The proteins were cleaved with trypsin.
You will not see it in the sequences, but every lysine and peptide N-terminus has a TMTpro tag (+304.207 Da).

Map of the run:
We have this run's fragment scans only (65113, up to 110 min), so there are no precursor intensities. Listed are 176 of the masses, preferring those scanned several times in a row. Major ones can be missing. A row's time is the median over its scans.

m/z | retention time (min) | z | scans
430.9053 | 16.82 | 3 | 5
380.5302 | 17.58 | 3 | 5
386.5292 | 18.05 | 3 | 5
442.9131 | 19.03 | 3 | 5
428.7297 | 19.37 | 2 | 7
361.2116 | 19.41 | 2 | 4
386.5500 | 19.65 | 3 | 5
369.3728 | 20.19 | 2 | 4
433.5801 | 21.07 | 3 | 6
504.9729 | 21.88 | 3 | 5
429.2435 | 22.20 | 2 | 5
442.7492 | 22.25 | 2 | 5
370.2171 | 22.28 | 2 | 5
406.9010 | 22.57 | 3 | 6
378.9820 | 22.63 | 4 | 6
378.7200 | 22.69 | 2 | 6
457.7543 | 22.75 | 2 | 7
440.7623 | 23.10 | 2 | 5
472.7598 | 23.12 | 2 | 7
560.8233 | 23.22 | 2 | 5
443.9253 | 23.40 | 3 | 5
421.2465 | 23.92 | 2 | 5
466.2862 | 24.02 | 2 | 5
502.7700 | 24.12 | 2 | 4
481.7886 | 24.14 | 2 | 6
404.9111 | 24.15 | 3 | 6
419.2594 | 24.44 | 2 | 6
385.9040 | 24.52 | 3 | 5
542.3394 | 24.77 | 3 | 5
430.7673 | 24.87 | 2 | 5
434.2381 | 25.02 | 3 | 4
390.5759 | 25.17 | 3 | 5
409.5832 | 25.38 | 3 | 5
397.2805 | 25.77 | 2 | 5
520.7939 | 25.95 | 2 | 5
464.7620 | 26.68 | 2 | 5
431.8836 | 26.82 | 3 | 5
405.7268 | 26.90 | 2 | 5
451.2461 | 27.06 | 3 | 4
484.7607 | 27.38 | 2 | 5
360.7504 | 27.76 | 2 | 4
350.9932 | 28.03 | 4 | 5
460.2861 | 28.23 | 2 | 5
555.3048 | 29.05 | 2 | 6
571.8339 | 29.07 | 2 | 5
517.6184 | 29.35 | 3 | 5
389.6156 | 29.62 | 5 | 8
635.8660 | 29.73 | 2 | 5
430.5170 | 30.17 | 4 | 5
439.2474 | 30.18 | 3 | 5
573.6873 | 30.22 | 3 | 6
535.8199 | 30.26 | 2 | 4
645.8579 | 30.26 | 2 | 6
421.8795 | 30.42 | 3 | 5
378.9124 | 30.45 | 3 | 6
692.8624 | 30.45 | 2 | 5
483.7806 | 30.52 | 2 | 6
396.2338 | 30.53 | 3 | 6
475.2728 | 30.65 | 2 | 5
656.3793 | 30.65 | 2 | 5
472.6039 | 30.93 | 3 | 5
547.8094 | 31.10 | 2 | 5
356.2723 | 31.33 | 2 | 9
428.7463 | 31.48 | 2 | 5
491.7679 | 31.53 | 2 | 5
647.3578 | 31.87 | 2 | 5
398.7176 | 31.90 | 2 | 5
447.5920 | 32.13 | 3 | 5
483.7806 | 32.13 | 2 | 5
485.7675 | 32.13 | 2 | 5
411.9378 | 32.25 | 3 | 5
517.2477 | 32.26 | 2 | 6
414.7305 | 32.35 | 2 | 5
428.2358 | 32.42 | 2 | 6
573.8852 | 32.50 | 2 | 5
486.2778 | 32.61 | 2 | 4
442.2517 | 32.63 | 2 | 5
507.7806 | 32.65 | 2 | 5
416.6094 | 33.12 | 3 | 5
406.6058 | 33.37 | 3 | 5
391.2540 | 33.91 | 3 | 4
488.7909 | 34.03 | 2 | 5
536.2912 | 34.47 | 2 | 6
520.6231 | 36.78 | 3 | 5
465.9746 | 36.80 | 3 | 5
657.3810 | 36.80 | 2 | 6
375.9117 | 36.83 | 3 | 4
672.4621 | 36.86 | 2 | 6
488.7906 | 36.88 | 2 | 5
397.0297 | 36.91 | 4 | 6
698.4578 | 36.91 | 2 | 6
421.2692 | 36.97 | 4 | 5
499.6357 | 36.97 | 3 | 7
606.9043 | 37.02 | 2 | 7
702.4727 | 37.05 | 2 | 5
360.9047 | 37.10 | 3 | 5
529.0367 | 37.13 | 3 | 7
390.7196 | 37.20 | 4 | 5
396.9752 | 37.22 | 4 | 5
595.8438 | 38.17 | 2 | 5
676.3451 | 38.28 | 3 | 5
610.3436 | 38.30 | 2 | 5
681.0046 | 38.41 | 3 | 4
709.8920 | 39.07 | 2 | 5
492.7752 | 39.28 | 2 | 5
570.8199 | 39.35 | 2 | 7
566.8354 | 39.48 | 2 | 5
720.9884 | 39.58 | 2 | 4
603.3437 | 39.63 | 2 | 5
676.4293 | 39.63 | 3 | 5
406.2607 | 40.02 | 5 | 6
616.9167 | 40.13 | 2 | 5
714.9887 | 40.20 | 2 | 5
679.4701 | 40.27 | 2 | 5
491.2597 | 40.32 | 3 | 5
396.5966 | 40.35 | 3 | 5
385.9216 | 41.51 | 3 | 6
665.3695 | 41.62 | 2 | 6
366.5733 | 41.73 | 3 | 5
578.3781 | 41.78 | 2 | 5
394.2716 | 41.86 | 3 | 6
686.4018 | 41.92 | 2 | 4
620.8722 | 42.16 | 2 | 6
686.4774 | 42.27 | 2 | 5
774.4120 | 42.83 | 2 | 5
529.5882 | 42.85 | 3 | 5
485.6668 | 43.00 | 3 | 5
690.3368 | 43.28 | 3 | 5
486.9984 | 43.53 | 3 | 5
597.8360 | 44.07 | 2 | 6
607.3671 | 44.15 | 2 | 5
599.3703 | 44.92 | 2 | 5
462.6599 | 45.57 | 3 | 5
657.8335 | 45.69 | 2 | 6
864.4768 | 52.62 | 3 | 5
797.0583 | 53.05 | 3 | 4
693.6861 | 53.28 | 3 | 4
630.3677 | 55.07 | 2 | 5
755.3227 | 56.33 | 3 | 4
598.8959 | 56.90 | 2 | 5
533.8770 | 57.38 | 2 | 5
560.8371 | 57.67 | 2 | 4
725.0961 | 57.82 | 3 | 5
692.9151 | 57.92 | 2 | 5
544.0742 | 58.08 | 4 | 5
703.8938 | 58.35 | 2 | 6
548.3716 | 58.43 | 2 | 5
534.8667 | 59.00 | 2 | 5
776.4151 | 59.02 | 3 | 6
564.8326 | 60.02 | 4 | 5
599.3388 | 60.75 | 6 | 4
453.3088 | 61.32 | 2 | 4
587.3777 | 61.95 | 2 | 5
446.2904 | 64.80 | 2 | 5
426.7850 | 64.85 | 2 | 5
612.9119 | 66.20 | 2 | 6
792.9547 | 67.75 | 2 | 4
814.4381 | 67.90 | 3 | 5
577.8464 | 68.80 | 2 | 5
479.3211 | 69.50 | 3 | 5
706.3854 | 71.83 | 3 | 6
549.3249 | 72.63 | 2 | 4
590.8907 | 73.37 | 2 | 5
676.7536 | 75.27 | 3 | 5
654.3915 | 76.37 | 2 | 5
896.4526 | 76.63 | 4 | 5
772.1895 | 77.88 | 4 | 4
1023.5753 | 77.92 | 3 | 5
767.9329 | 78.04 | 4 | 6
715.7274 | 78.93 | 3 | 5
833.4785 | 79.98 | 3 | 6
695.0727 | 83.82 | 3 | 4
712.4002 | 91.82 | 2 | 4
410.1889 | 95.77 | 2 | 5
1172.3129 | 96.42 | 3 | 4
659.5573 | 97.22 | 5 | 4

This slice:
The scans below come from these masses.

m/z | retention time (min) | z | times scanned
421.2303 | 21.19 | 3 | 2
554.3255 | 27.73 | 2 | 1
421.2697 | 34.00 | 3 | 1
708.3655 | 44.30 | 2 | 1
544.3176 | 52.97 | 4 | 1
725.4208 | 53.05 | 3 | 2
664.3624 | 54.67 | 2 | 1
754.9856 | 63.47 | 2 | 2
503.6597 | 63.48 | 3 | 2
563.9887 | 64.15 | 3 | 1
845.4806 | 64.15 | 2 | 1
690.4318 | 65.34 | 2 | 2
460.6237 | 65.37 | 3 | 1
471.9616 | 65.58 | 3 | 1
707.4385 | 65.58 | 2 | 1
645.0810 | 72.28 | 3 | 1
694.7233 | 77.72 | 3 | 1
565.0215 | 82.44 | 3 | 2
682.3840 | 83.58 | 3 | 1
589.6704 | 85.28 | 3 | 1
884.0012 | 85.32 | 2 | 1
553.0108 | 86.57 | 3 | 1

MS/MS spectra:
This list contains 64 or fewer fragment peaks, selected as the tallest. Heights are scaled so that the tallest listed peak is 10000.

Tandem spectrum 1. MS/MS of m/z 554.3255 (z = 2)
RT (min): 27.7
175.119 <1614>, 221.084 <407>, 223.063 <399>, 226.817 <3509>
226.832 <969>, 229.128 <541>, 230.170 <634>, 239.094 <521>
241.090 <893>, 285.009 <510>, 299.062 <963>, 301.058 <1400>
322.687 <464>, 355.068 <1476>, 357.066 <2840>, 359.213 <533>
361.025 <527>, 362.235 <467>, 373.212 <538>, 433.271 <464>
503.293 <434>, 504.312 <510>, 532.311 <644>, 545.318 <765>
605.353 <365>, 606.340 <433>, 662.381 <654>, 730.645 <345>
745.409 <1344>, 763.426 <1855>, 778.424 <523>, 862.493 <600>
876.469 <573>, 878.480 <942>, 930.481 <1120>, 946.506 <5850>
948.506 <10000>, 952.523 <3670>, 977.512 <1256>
Suggested sequence: GAATGTVAR - almost certain, 99%
Assigned peaks:
ion	m/z
y1	175.12
y5	503.29
b1	362.24
b2	433.27
b3	504.31
b4	605.35
b5	662.38
b6	763.43
b7	862.49
y2-NH3	229.13
b6-H2O	745.41
prec-H2O++	545.32

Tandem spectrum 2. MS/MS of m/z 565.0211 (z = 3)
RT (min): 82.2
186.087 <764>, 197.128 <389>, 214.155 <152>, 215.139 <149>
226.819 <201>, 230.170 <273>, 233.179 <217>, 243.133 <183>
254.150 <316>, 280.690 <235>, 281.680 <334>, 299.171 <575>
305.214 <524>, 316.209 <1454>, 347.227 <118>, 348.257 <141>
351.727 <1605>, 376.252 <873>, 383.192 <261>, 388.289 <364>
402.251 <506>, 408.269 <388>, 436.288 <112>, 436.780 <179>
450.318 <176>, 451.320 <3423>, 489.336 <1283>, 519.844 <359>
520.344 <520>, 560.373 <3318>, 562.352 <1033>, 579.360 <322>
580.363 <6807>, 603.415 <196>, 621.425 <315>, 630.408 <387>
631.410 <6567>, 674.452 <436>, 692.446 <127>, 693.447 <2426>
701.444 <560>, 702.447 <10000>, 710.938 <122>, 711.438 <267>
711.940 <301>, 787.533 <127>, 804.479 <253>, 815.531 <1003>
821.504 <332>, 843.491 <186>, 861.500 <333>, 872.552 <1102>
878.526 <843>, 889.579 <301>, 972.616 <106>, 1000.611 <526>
Suggested sequence: ALAAALGQIEK - almost certain, 99%
Assigned peaks:
ion	m/z
y1	451.32
y2	580.36
y3	693.45
y3++	347.23
y4	821.50
y5	878.53
b1	376.25
b2	489.34
b3	560.37
b4	631.41
b5	702.45
b6	815.53
b7	872.55
b8	1000.61
y2-H2O	562.35
y2-H2O++	281.68
y4-NH3	804.48
y4-H2O++	402.25
y5-NH3	861.50
a1	348.26
a4	603.42
a5	674.45
a6	787.53
a8	972.62
internal-GQ	186.09
internal-IE-CO	215.14
internal-IE	243.13
internal-LGQ	299.17
cleaved tag	305.21

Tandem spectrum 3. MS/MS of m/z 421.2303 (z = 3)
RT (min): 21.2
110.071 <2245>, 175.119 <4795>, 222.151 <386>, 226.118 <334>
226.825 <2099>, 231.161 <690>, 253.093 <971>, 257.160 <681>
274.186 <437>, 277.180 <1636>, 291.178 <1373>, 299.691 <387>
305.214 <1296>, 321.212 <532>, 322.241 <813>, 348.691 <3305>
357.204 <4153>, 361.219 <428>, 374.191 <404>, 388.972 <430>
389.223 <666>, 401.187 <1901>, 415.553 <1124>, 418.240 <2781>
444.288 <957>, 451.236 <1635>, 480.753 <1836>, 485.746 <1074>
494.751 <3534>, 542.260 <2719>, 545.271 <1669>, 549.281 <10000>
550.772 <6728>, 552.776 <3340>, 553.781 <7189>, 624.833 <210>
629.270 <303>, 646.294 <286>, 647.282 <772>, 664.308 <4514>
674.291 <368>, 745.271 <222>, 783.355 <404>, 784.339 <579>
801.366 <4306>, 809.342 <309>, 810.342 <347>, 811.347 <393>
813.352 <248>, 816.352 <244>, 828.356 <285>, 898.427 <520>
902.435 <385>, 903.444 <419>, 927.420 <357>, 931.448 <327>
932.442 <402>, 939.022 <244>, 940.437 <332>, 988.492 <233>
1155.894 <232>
Suggested sequence: RHDMGSVR - almost certain, 99%
Assigned peaks:
ion	m/z
y1	175.12
y2	274.19
y3	361.22
y4	418.24
y5	549.28
y6	664.31
y7	801.37
y7++	401.19
b1++	231.16
b2++	299.69
b3++	357.20
b5++	451.24
b6	988.49
b6++	494.75
y2-NH3	257.16
y6-H2O	646.29
y6-NH3	647.28
y7-H2O	783.36
y7-NH3	784.34
b2-NH3++	291.18
b3-NH3++	348.69
b6-H2O++	485.75
prec-NH3+++	415.55
internal-HD	253.09
imm(H)	110.07
cleaved tag	305.21

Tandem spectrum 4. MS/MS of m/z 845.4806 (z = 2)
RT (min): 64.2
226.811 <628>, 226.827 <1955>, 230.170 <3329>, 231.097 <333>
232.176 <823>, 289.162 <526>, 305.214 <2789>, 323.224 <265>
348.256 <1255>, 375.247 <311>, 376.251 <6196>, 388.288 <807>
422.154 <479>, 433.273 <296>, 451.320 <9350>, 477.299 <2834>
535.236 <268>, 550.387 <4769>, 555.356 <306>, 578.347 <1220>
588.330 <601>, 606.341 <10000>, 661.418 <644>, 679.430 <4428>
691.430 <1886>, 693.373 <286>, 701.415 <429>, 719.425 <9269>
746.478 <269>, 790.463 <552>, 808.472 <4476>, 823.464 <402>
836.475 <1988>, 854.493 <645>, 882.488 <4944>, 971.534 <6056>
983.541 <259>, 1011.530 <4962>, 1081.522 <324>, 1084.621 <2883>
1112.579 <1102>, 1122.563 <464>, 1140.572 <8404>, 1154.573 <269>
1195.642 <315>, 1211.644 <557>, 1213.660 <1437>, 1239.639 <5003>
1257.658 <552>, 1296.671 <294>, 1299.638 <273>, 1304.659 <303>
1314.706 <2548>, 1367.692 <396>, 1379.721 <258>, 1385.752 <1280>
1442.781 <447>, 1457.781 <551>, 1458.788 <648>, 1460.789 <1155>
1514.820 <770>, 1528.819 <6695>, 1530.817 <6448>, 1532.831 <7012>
Suggested sequence: ATEIYEEVK - almost certain, 99%
Assigned peaks:
ion	m/z
y1	451.32
y2	550.39
y3	679.43
y4	808.47
y5	971.53
y6	1084.62
y7	1213.66
y8	1314.71
b1	376.25
b2	477.30
b3	606.34
b4	719.43
b5	882.49
b6	1011.53
b7	1140.57
b8	1239.64
y3-H2O	661.42
y4-H2O	790.46
y7-H2O	1195.64
b3-H2O	588.33
b4-H2O	701.42
b7-H2O	1122.56
a1	348.26
a3	578.35
a4	691.43
a5	854.49
a6	983.54
a7	1112.58
a8	1211.64
prec-H2O++	836.48
internal-TE	231.10
internal-YEE	422.15
internal-EIYE	535.24
cleaved tag	305.21

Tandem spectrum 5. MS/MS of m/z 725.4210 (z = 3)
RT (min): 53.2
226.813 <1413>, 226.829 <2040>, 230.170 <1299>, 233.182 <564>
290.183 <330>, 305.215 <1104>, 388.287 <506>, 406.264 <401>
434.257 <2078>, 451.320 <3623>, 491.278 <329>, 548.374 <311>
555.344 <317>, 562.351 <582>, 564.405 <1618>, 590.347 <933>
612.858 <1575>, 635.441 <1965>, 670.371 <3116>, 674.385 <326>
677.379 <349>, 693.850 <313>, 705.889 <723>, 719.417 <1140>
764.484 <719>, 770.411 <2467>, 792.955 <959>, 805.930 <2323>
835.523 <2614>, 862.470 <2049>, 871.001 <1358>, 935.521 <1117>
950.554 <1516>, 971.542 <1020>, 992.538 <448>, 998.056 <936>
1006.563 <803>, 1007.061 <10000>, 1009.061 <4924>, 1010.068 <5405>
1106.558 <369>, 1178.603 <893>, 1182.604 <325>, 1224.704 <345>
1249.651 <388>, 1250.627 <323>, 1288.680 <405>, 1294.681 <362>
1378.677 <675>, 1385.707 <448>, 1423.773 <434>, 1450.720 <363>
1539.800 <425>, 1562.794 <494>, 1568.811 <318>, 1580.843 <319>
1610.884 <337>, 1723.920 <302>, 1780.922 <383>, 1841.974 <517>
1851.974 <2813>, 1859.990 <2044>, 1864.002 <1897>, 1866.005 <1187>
Suggested sequence: EGVSKDDAEALK - almost certain, 99%
Assigned peaks:
ion	m/z
y1	451.32
y2	564.41
y3	635.44
y4	764.48
y5	835.52
y6	950.55
y9++	792.96
y11++	871.00
b1	434.26
b2	491.28
b3	590.35
b4	677.38
b5++	555.34
b6	1224.70
b6++	612.86
b7++	670.37
b8++	705.89
b9++	770.41
b10++	805.93
b11	1723.92
b11++	862.47
a1	406.26
a3	562.35
prec-H2O+++	719.42
cleaved tag	305.22

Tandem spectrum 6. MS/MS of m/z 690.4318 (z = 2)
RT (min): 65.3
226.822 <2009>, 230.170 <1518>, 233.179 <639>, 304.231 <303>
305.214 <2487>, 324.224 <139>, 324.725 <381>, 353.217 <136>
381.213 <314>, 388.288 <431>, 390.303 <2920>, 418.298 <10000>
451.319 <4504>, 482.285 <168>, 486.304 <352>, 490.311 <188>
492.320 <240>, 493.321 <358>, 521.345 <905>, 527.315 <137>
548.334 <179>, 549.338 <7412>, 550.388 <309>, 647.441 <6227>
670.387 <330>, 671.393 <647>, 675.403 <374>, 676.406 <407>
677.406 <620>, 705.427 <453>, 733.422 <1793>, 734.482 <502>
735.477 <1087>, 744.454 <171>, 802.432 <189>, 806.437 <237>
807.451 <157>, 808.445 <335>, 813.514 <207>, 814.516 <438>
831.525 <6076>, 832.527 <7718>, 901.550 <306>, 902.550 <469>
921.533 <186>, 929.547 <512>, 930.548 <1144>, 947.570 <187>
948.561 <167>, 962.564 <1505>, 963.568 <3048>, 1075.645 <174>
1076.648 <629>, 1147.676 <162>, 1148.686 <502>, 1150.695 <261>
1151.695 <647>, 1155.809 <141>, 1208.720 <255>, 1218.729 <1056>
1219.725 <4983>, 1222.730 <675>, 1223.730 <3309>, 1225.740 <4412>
Suggested sequence: LMPSPVK - almost certain, 99%
Assigned peaks:
ion	m/z
y1	451.32
y2	550.39
y3	647.44
y5	831.53
y6	962.56
b1	418.30
b2	549.34
b4	733.42
b6	929.55
y5-H2O	813.51
a1	390.30
a2	521.35
a4	705.43
a6	901.55
internal-PSPV	381.21
cleaved tag	305.21

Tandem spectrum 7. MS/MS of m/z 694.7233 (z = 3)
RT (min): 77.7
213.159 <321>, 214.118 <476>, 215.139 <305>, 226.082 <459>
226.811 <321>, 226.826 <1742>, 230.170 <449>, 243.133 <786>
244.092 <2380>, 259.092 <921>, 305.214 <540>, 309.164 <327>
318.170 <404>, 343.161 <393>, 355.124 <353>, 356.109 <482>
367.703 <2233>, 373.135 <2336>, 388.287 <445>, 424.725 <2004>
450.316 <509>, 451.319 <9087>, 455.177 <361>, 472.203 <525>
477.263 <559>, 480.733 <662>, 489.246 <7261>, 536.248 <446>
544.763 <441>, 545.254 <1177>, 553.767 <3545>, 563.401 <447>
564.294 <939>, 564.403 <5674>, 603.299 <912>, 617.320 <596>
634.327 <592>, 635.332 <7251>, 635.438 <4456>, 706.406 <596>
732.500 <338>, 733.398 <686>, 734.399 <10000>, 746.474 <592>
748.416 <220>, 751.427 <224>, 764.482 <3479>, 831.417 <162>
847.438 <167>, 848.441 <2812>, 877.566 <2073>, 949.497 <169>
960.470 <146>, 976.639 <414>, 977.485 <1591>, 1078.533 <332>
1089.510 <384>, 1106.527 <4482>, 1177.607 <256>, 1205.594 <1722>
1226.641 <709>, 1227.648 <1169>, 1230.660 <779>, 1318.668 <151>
Suggested sequence: GDSAVNEEVIEALK - almost certain, 99%
Assigned peaks:
ion	m/z
y1	451.32
y2	564.40
y3	635.44
y4	764.48
y5	877.57
y6	976.64
b2	477.26
b3	564.29
b4	635.33
b5	734.40
b6	848.44
b7	977.49
b8	1106.53
b9	1205.59
b10	1318.67
y4-H2O	746.47
y11-NH3++	751.43
b4-H2O	617.32
b6-NH3	831.42
b8-NH3	1089.51
a5	706.41
a8	1078.53
a9	1177.61
internal-VI	213.16
internal-VN	214.12
internal-IE-CO	215.14
internal-NE-H2O	226.08
internal-IE	243.13
internal-NE	244.09
internal-EE	259.09
internal-VNE	343.16
internal-NEE-H2O	355.12
internal-NEE	373.14
internal-VNEE	472.20
cleaved tag	305.21

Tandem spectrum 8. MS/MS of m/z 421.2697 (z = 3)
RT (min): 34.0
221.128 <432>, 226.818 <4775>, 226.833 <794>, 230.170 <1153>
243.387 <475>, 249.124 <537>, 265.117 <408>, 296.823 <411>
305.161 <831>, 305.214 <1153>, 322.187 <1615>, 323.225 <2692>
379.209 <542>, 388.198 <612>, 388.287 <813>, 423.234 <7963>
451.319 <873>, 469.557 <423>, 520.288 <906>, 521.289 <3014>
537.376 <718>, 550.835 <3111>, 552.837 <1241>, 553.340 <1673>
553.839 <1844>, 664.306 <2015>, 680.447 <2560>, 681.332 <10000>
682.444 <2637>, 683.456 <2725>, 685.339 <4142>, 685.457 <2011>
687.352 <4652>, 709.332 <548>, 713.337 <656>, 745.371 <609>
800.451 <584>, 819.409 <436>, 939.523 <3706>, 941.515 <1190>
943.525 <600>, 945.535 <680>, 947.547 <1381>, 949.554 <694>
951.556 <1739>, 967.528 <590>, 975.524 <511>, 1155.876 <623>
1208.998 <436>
Suggested sequence: unknown

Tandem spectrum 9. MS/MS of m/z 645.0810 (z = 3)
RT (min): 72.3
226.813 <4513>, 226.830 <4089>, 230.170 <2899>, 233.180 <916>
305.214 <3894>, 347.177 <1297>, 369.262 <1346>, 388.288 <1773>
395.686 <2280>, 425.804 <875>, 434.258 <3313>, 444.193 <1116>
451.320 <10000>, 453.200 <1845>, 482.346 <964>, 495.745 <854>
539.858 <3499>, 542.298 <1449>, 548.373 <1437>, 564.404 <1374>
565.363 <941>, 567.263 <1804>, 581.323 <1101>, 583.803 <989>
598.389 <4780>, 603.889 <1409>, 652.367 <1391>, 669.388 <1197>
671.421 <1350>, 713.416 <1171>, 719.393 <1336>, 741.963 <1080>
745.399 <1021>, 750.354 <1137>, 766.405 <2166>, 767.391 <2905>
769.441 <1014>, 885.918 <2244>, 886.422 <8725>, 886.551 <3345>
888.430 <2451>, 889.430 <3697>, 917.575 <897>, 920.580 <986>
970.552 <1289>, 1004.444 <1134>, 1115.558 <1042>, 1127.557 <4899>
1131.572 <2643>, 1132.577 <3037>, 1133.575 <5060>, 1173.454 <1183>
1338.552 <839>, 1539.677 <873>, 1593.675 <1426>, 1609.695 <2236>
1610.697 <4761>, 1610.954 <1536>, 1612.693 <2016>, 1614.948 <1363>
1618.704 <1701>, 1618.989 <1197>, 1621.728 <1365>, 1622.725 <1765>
Suggested sequence: KLIN(+0.98)QYLK - almost certain, 98%
Assigned peaks:
ion	m/z
y1	451.32
y2	564.40
y5	970.55
b1++	369.26
b2++	425.80
b3++	482.35
b4++	539.86
b5++	603.89
b7++	741.96
cleaved tag	305.21

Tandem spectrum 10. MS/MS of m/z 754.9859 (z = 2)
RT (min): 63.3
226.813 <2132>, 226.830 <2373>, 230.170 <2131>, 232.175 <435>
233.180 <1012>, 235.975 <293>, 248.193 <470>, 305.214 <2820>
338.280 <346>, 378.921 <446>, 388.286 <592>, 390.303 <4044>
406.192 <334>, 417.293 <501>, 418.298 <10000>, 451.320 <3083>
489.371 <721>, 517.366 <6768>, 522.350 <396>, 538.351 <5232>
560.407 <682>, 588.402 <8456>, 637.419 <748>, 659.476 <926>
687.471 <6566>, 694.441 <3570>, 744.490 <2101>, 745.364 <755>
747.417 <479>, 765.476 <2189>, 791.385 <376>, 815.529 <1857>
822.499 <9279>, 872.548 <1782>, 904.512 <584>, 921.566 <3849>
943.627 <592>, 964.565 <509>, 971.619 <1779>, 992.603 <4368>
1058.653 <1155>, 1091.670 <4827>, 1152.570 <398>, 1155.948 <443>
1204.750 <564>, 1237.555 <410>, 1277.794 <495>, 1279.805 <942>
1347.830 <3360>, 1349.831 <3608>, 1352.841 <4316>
Suggested sequence: IVAVGAGVSK - almost certain, 99%
Assigned peaks:
ion	m/z
y1	451.32
y2	538.35
y3	637.42
y4	694.44
y5	765.48
y6	822.50
y7	921.57
y8	992.60
y9	1091.67
b1	418.30
b2	517.37
b3	588.40
b4	687.47
b5	744.49
b6	815.53
b7	872.55
b8	971.62
b9	1058.65
a1	390.30
a2	489.37
a3	560.41
a4	659.48
a8	943.63
cleaved tag	305.21

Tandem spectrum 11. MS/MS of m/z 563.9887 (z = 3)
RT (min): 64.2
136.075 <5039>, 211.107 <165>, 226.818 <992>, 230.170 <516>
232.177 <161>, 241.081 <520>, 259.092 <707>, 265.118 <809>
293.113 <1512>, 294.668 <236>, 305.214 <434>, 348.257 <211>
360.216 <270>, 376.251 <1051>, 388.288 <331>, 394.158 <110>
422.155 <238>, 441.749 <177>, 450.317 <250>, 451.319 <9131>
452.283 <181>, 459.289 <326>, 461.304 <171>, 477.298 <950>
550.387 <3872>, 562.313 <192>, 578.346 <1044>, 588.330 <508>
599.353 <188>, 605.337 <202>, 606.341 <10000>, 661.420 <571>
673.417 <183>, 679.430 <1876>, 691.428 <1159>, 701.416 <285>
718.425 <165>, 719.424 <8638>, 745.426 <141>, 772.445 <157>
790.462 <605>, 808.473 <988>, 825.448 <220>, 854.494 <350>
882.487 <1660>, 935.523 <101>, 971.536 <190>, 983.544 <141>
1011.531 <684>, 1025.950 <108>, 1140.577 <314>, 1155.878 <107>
The same neutral mass as scan 4, at another charge and at about the same time. Shared peaks include that scan's b5, b6, b7, y1, y2, y3, y4 and y5.
Suggested sequence: ATEIYEEVK - almost certain, 99%
Assigned peaks:
ion	m/z
y1	451.32
y2	550.39
y3	679.43
y4	808.47
y5	971.54
b1	376.25
b2	477.30
b3	606.34
b4	719.42
b5	882.49
b6	1011.53
b7	1140.58
y3-H2O	661.42
y4-H2O	790.46
b2-H2O	459.29
b3-H2O	588.33
b4-H2O	701.42
a1	348.26
a3	578.35
a4	691.43
a5	854.49
internal-EE-H2O	241.08
internal-EE	259.09
internal-YE-CO	265.12
internal-YE	293.11
internal-YEE	422.16
imm(Y)	136.08
cleaved tag	305.21

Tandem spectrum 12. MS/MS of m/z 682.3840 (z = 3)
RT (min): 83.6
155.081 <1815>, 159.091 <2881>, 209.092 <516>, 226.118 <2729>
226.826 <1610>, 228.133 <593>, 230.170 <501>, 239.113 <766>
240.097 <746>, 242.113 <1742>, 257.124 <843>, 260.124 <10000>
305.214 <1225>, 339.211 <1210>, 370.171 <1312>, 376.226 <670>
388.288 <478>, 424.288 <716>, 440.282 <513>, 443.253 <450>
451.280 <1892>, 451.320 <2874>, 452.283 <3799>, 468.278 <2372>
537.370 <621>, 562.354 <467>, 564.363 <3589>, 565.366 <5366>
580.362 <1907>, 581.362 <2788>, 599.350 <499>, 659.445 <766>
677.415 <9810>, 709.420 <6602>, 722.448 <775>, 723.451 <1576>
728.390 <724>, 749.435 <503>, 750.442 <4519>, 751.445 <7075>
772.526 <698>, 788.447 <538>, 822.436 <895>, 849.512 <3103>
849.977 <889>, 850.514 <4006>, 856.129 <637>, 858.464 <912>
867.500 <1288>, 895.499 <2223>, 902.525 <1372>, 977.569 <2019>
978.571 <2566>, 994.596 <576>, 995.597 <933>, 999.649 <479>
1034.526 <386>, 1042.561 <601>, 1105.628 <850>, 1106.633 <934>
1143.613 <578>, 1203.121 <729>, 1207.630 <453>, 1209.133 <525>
Suggested sequence: YIQWFTPQPEK - almost certain, 99%
Assigned peaks:
ion	m/z
y1	451.32
y2	580.36
y3	677.42
y3++	339.21
y5	902.53
b1	468.28
b2	581.36
b3	709.42
b4	895.50
b5	1042.56
b6	1143.61
y2-H2O	562.35
y4-NH3	788.45
y5-NH3++	443.25
a1	440.28
a4	867.50
imm(W)	159.09
cleaved tag	305.21
Apparently also in the isolation window: FIWVQQPGS (2+, m/z 683.38): y3 260.12, b2 565.37, b3 751.45, b4 850.51, b5 978.57, b6 1106.63

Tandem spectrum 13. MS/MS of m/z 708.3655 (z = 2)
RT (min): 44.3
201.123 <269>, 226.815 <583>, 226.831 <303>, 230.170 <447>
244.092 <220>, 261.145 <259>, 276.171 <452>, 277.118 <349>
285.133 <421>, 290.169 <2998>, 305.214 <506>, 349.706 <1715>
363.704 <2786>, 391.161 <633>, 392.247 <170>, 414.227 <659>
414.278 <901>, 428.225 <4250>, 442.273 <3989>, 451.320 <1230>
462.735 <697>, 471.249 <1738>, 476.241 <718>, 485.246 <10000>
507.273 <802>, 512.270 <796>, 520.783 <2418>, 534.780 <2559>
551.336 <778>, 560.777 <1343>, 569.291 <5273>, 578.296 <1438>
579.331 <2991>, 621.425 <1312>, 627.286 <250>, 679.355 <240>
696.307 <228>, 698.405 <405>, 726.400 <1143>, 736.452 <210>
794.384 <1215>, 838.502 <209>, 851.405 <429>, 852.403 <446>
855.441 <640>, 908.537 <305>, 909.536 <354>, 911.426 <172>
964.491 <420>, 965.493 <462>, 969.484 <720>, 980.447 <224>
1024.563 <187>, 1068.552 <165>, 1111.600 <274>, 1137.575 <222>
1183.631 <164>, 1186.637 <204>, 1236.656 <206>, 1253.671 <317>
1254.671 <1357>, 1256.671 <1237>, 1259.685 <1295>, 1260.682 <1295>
Suggested sequence: HHFENVSIE - almost certain, 99%
Assigned peaks:
ion	m/z
y2	261.15
b1	442.27
b2	579.33
b3	726.40
b4	855.44
b4++	428.23
b5	969.48
b5++	485.25
b6	1068.55
b6++	534.78
b7++	578.30
b5-H2O++	476.24
b7-H2O	1137.58
b7-H2O++	569.29
a1	414.28
a2	551.34
a3	698.41
internal-SI	201.12
internal-EN	244.09
internal-FE	277.12
internal-HF	285.13
internal-FEN	391.16
cleaved tag	305.21
Apparently also in the isolation window: SDATDGIK (2+, m/z 707.90): y1 451.32, b2 507.27, y3 621.43, b4 679.36, y4 736.45, b5 794.38, b6 851.41, y6 908.54, b7 964.49

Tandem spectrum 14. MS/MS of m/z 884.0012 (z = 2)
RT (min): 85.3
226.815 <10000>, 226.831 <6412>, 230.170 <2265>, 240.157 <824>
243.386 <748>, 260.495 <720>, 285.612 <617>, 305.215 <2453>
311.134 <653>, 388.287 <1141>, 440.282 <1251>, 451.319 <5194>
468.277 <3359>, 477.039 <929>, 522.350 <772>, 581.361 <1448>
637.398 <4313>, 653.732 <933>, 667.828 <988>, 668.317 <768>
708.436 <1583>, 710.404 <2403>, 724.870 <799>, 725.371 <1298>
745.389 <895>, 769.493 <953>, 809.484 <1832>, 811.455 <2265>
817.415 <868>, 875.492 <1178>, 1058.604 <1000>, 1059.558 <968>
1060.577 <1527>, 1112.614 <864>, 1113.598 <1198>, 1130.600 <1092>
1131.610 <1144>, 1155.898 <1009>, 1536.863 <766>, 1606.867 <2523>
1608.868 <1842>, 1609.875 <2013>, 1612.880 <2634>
Suggested sequence: YLETFTAWK - almost certain, 99%
Assigned peaks:
ion	m/z
y1	451.32
y2	637.40
y3	708.44
y4	809.48
b1	468.28
b2	581.36
b3	710.40
b4	811.46
b6	1059.56
b7	1130.60
a1	440.28
prec-NH3++	875.49
cleaved tag	305.22
b7 iso1	1131.61

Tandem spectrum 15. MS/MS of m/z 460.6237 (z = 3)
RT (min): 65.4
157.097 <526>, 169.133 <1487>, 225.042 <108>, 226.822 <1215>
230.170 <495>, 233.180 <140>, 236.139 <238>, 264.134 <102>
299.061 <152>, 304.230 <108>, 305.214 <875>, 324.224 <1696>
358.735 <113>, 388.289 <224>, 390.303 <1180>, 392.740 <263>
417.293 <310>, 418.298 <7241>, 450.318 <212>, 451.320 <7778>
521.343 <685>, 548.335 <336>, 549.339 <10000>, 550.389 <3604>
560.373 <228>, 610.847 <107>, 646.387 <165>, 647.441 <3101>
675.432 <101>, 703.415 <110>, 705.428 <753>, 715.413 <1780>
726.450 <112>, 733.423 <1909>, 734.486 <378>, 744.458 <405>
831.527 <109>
Same neutral mass as scan 6, in a different charge state and at about the same time. Recurring here: that scan's b1, b2, b4, y1, y2, y3 and y5.
Suggested sequence: LMPSPVK - almost certain, 99%
Assigned peaks:
ion	m/z
y1	451.32
y2	550.39
y3	647.44
y3++	324.22
y5	831.53
b1	418.30
b2	549.34
b3	646.39
b4	733.42
y4-H2O++	358.74
b4-H2O	715.41
a1	390.30
a2	521.34
a4	705.43
cleaved tag	305.21

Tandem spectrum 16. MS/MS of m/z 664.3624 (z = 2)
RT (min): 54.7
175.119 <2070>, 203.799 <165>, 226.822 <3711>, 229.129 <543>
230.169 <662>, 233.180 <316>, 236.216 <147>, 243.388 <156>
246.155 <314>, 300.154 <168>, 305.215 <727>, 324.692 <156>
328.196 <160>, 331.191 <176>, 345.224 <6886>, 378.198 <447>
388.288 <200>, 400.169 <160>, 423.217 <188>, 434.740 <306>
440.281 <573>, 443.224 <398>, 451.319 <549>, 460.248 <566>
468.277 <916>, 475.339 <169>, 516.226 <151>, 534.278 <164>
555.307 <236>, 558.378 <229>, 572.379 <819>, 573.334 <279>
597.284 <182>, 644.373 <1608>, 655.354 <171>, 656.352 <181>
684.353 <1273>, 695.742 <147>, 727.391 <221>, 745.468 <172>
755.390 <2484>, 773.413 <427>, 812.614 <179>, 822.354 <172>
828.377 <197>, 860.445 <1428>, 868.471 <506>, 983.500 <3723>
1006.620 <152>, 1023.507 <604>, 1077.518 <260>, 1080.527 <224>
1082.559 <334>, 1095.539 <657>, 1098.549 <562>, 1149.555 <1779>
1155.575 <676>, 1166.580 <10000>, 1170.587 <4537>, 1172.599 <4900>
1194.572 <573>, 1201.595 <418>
Suggested sequence: YSEALDVAR - almost certain, 99%
Assigned peaks:
ion	m/z
y1	175.12
y2	246.16
y3	345.22
y4	460.25
y5	573.33
y6	644.37
y7	773.41
y8	860.45
b1	468.28
b2	555.31
b3	684.35
b4	755.39
b5	868.47
b6	983.50
b7	1082.56
y2-NH3	229.13
y3-NH3	328.20
y4-NH3	443.22
a1	440.28
a3	656.35
a4	727.39
prec-H2O++	655.35
internal-ALD	300.15
cleaved tag	305.22

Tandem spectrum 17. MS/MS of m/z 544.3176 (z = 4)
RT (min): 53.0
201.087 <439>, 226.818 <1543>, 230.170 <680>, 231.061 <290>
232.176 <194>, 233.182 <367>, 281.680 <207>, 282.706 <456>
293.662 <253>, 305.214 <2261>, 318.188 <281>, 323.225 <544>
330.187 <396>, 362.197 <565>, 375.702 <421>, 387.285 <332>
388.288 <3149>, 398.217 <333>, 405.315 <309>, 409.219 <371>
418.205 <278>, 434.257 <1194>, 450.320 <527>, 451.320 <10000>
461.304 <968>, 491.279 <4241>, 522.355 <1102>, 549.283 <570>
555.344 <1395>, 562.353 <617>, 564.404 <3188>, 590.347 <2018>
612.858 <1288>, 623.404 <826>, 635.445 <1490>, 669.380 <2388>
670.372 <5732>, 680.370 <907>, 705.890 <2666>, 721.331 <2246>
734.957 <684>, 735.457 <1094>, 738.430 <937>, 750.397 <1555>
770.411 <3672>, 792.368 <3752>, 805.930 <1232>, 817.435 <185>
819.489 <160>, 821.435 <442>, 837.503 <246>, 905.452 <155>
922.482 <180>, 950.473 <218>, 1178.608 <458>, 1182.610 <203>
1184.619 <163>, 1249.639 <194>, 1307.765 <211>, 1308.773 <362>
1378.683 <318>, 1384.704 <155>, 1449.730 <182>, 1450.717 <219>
Same neutral mass as scan 5, at another charge and at about the same time. Recurring here: that scan's b6++, b7++, b8++, b9++, b10++, y1, y2 and y3.
Suggested sequence: EGVSKDDAEALK - almost certain, 99%
Assigned peaks:
ion	m/z
y1	451.32
y2	564.40
y2++	282.71
y3	635.45
b1	434.26
b2	491.28
b3	590.35
b5++	555.34
b6++	612.86
b7++	670.37
b8++	705.89
b9++	770.41
b10++	805.93
a3	562.35
internal-AE	201.09
internal-DD	231.06
internal-SKDD	750.40
cleaved tag	305.21

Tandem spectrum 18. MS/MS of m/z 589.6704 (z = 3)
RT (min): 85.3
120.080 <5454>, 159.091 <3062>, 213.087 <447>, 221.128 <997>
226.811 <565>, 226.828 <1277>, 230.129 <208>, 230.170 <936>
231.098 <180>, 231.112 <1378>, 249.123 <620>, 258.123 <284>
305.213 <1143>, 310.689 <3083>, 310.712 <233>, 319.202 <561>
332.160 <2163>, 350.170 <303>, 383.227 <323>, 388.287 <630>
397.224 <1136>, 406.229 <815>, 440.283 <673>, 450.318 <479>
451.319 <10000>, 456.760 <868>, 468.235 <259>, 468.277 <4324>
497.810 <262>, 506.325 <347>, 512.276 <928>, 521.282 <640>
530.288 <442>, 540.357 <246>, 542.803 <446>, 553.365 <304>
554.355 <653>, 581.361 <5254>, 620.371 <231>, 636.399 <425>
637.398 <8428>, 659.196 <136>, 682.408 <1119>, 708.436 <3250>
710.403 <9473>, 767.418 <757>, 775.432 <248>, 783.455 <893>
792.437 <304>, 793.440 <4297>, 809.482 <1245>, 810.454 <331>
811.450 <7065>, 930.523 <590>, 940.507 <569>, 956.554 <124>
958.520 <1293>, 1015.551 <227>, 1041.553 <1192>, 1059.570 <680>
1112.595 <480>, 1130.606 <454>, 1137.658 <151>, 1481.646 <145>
The same neutral mass as scan 14, at another charge and at about the same time. The peaks in common include that scan's b3, b4, b6, b7, y1, y2, y3 and y4.
Suggested sequence: YLETFTAWK - almost certain, 99%
Assigned peaks:
ion	m/z
y1	451.32
y2	637.40
y2++	319.20
y3	708.44
y4	809.48
y5	956.55
b1	468.28
b2	581.36
b3	710.40
b4	811.45
b5	958.52
b6	1059.57
b7	1130.61
y2-NH3	620.37
y2-NH3++	310.69
b4-H2O	793.44
b5-H2O	940.51
b6-H2O	1041.55
b7-H2O	1112.60
a1	440.28
a2	553.37
a3	682.41
a4	783.46
a5	930.52
internal-ET-H2O	213.09
internal-TF-CO	221.13
internal-AW-CO	230.13
internal-ET	231.10
internal-TF-H2O	231.11
internal-TF	249.12
internal-AW	258.12
internal-TFT-H2O	332.16
internal-TFT	350.17
imm(F)	120.08
imm(W)	159.09
cleaved tag	305.21

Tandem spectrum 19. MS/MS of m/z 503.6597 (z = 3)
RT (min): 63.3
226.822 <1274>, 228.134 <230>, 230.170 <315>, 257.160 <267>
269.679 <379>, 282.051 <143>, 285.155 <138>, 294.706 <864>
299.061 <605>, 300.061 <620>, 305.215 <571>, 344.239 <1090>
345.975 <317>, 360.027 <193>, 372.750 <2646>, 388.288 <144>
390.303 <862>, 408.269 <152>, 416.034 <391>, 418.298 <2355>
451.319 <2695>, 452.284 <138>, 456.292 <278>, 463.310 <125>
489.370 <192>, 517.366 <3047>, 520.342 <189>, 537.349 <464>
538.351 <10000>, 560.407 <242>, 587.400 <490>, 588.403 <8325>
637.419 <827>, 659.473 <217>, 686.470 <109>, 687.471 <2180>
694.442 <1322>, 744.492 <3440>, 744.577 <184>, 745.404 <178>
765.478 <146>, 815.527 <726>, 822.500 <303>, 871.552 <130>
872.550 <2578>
The same neutral mass as scan 10, in a different charge state and at about the same time. Shared peaks include that scan's b6, b7, y1, y2, y3, y4, y5 and y6.
Suggested sequence: IVAVGAGVSK - almost certain, 99%
Assigned peaks:
ion	m/z
y1	451.32
y2	538.35
y2++	269.68
y3	637.42
y4	694.44
y5	765.48
y6	822.50
b1	418.30
b2	517.37
b3	588.40
b4	687.47
b5	744.49
b6	815.53
b7	872.55
y2-H2O	520.34
y7-H2O++	452.28
a1	390.30
a2	489.37
a3	560.41
a4	659.47
internal-AVG	228.13
internal-VGAG	285.16
cleaved tag	305.22

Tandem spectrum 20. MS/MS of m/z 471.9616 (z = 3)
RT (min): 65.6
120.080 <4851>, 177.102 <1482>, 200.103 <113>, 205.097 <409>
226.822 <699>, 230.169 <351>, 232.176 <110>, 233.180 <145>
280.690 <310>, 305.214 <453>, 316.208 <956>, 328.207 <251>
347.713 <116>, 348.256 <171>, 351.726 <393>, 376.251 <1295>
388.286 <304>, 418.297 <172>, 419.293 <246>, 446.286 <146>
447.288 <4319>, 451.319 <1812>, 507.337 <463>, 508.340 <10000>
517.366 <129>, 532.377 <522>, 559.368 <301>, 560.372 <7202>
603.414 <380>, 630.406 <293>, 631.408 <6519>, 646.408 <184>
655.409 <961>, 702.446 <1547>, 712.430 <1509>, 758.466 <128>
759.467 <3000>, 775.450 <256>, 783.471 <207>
Suggested sequence: AALAAGFGK - almost certain, 99%
Assigned peaks:
ion	m/z
y1	451.32
y2	508.34
y3	655.41
y3++	328.21
y4	712.43
y5	783.47
b1	376.25
b2	447.29
b3	560.37
b4	631.41
b5	702.45
b6	759.47
a1	348.26
a2	419.29
a3	532.38
a4	603.41
internal-GF-CO	177.10
internal-AAG	200.10
internal-GF	205.10
imm(F)	120.08
cleaved tag	305.21

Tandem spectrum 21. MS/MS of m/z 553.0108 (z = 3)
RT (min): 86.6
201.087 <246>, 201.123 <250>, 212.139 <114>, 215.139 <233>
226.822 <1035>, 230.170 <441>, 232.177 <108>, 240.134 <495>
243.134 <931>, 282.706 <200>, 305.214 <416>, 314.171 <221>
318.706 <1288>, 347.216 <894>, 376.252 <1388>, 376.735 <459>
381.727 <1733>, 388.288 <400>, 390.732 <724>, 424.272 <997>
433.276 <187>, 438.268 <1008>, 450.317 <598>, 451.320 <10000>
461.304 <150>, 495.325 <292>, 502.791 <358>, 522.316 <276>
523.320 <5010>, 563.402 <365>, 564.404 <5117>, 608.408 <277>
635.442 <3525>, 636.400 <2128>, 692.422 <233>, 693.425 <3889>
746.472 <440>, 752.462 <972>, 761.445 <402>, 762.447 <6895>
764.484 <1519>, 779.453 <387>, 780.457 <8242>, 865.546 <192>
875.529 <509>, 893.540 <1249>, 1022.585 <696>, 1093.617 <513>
Suggested sequence: AFLGSLEALK - almost certain, 99%
Assigned peaks:
ion	m/z
y1	451.32
y2	564.40
y2++	282.71
y3	635.44
y4	764.48
b1	376.25
b2	523.32
b3	636.40
b4	693.43
b5	780.46
b6	893.54
b7	1022.59
b8	1093.62
y4-H2O	746.47
b5-H2O	762.45
b6-H2O	875.53
a2	495.33
a3	608.41
a5	752.46
a6	865.55
internal-EA	201.09
internal-SL	201.12
internal-LE-CO	215.14
internal-LE	243.13
internal-LEA	314.17
cleaved tag	305.21

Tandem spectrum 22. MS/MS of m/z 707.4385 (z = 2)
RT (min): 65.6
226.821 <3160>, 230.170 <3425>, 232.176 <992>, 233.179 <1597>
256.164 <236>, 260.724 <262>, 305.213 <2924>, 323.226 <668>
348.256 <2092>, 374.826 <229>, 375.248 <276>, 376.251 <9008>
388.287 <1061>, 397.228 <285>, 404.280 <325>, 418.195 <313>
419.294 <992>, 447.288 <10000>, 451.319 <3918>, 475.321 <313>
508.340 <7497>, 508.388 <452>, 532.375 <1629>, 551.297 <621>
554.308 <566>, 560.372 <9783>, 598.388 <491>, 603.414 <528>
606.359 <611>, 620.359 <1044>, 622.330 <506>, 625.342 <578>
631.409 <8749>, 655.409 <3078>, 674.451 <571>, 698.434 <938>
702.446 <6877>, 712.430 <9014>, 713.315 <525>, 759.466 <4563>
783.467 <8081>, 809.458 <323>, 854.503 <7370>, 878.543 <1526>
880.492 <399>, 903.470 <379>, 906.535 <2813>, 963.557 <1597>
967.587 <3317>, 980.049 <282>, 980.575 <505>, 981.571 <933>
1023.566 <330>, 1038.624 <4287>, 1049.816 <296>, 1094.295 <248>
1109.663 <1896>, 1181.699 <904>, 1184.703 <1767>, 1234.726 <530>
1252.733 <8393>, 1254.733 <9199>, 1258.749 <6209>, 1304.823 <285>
The same neutral mass as scan 20, at another charge and at about the same time. The peaks in common include that scan's b4, b5, b6, y1, y2, y3, y4 and y5.
Suggested sequence: AALAAGFGK - almost certain, 99%
Assigned peaks:
ion	m/z
y1	451.32
y2	508.34
y3	655.41
y4	712.43
y5	783.47
y6	854.50
y7	967.59
y8	1038.62
b1	376.25
b2	447.29
b3	560.37
b4	631.41
b5	702.45
b6	759.47
b7	906.54
b8	963.56
a1	348.26
a2	419.29
a3	532.38
a4	603.41
a5	674.45
a7	878.54
prec-H2O++	698.43
internal-ALA	256.16
cleaved tag	305.21

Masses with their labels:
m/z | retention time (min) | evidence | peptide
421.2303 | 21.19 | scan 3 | RHDMGSVR
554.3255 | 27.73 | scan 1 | GAATGTVAR
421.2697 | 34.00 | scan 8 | unknown
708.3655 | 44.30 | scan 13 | HHFENVSIE
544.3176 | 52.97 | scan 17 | EGVSKDDAEALK
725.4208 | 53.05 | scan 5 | EGVSKDDAEALK
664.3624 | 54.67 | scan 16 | YSEALDVAR
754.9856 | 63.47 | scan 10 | IVAVGAGVSK
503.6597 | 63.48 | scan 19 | IVAVGAGVSK
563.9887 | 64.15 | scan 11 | ATEIYEEVK
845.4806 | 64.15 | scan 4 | ATEIYEEVK
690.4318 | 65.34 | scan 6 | LMPSPVK
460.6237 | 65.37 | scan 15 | LMPSPVK
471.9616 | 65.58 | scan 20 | AALAAGFGK
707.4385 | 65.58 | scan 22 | AALAAGFGK
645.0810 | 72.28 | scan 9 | KLIN(+0.98)QYLK
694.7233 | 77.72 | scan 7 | GDSAVNEEVIEALK
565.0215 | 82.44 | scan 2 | ALAAALGQIEK
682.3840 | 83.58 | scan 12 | YIQWFTPQPEK
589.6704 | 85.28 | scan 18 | YLETFTAWK
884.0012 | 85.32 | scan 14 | YLETFTAWK
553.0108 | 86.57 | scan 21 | AFLGSLEALK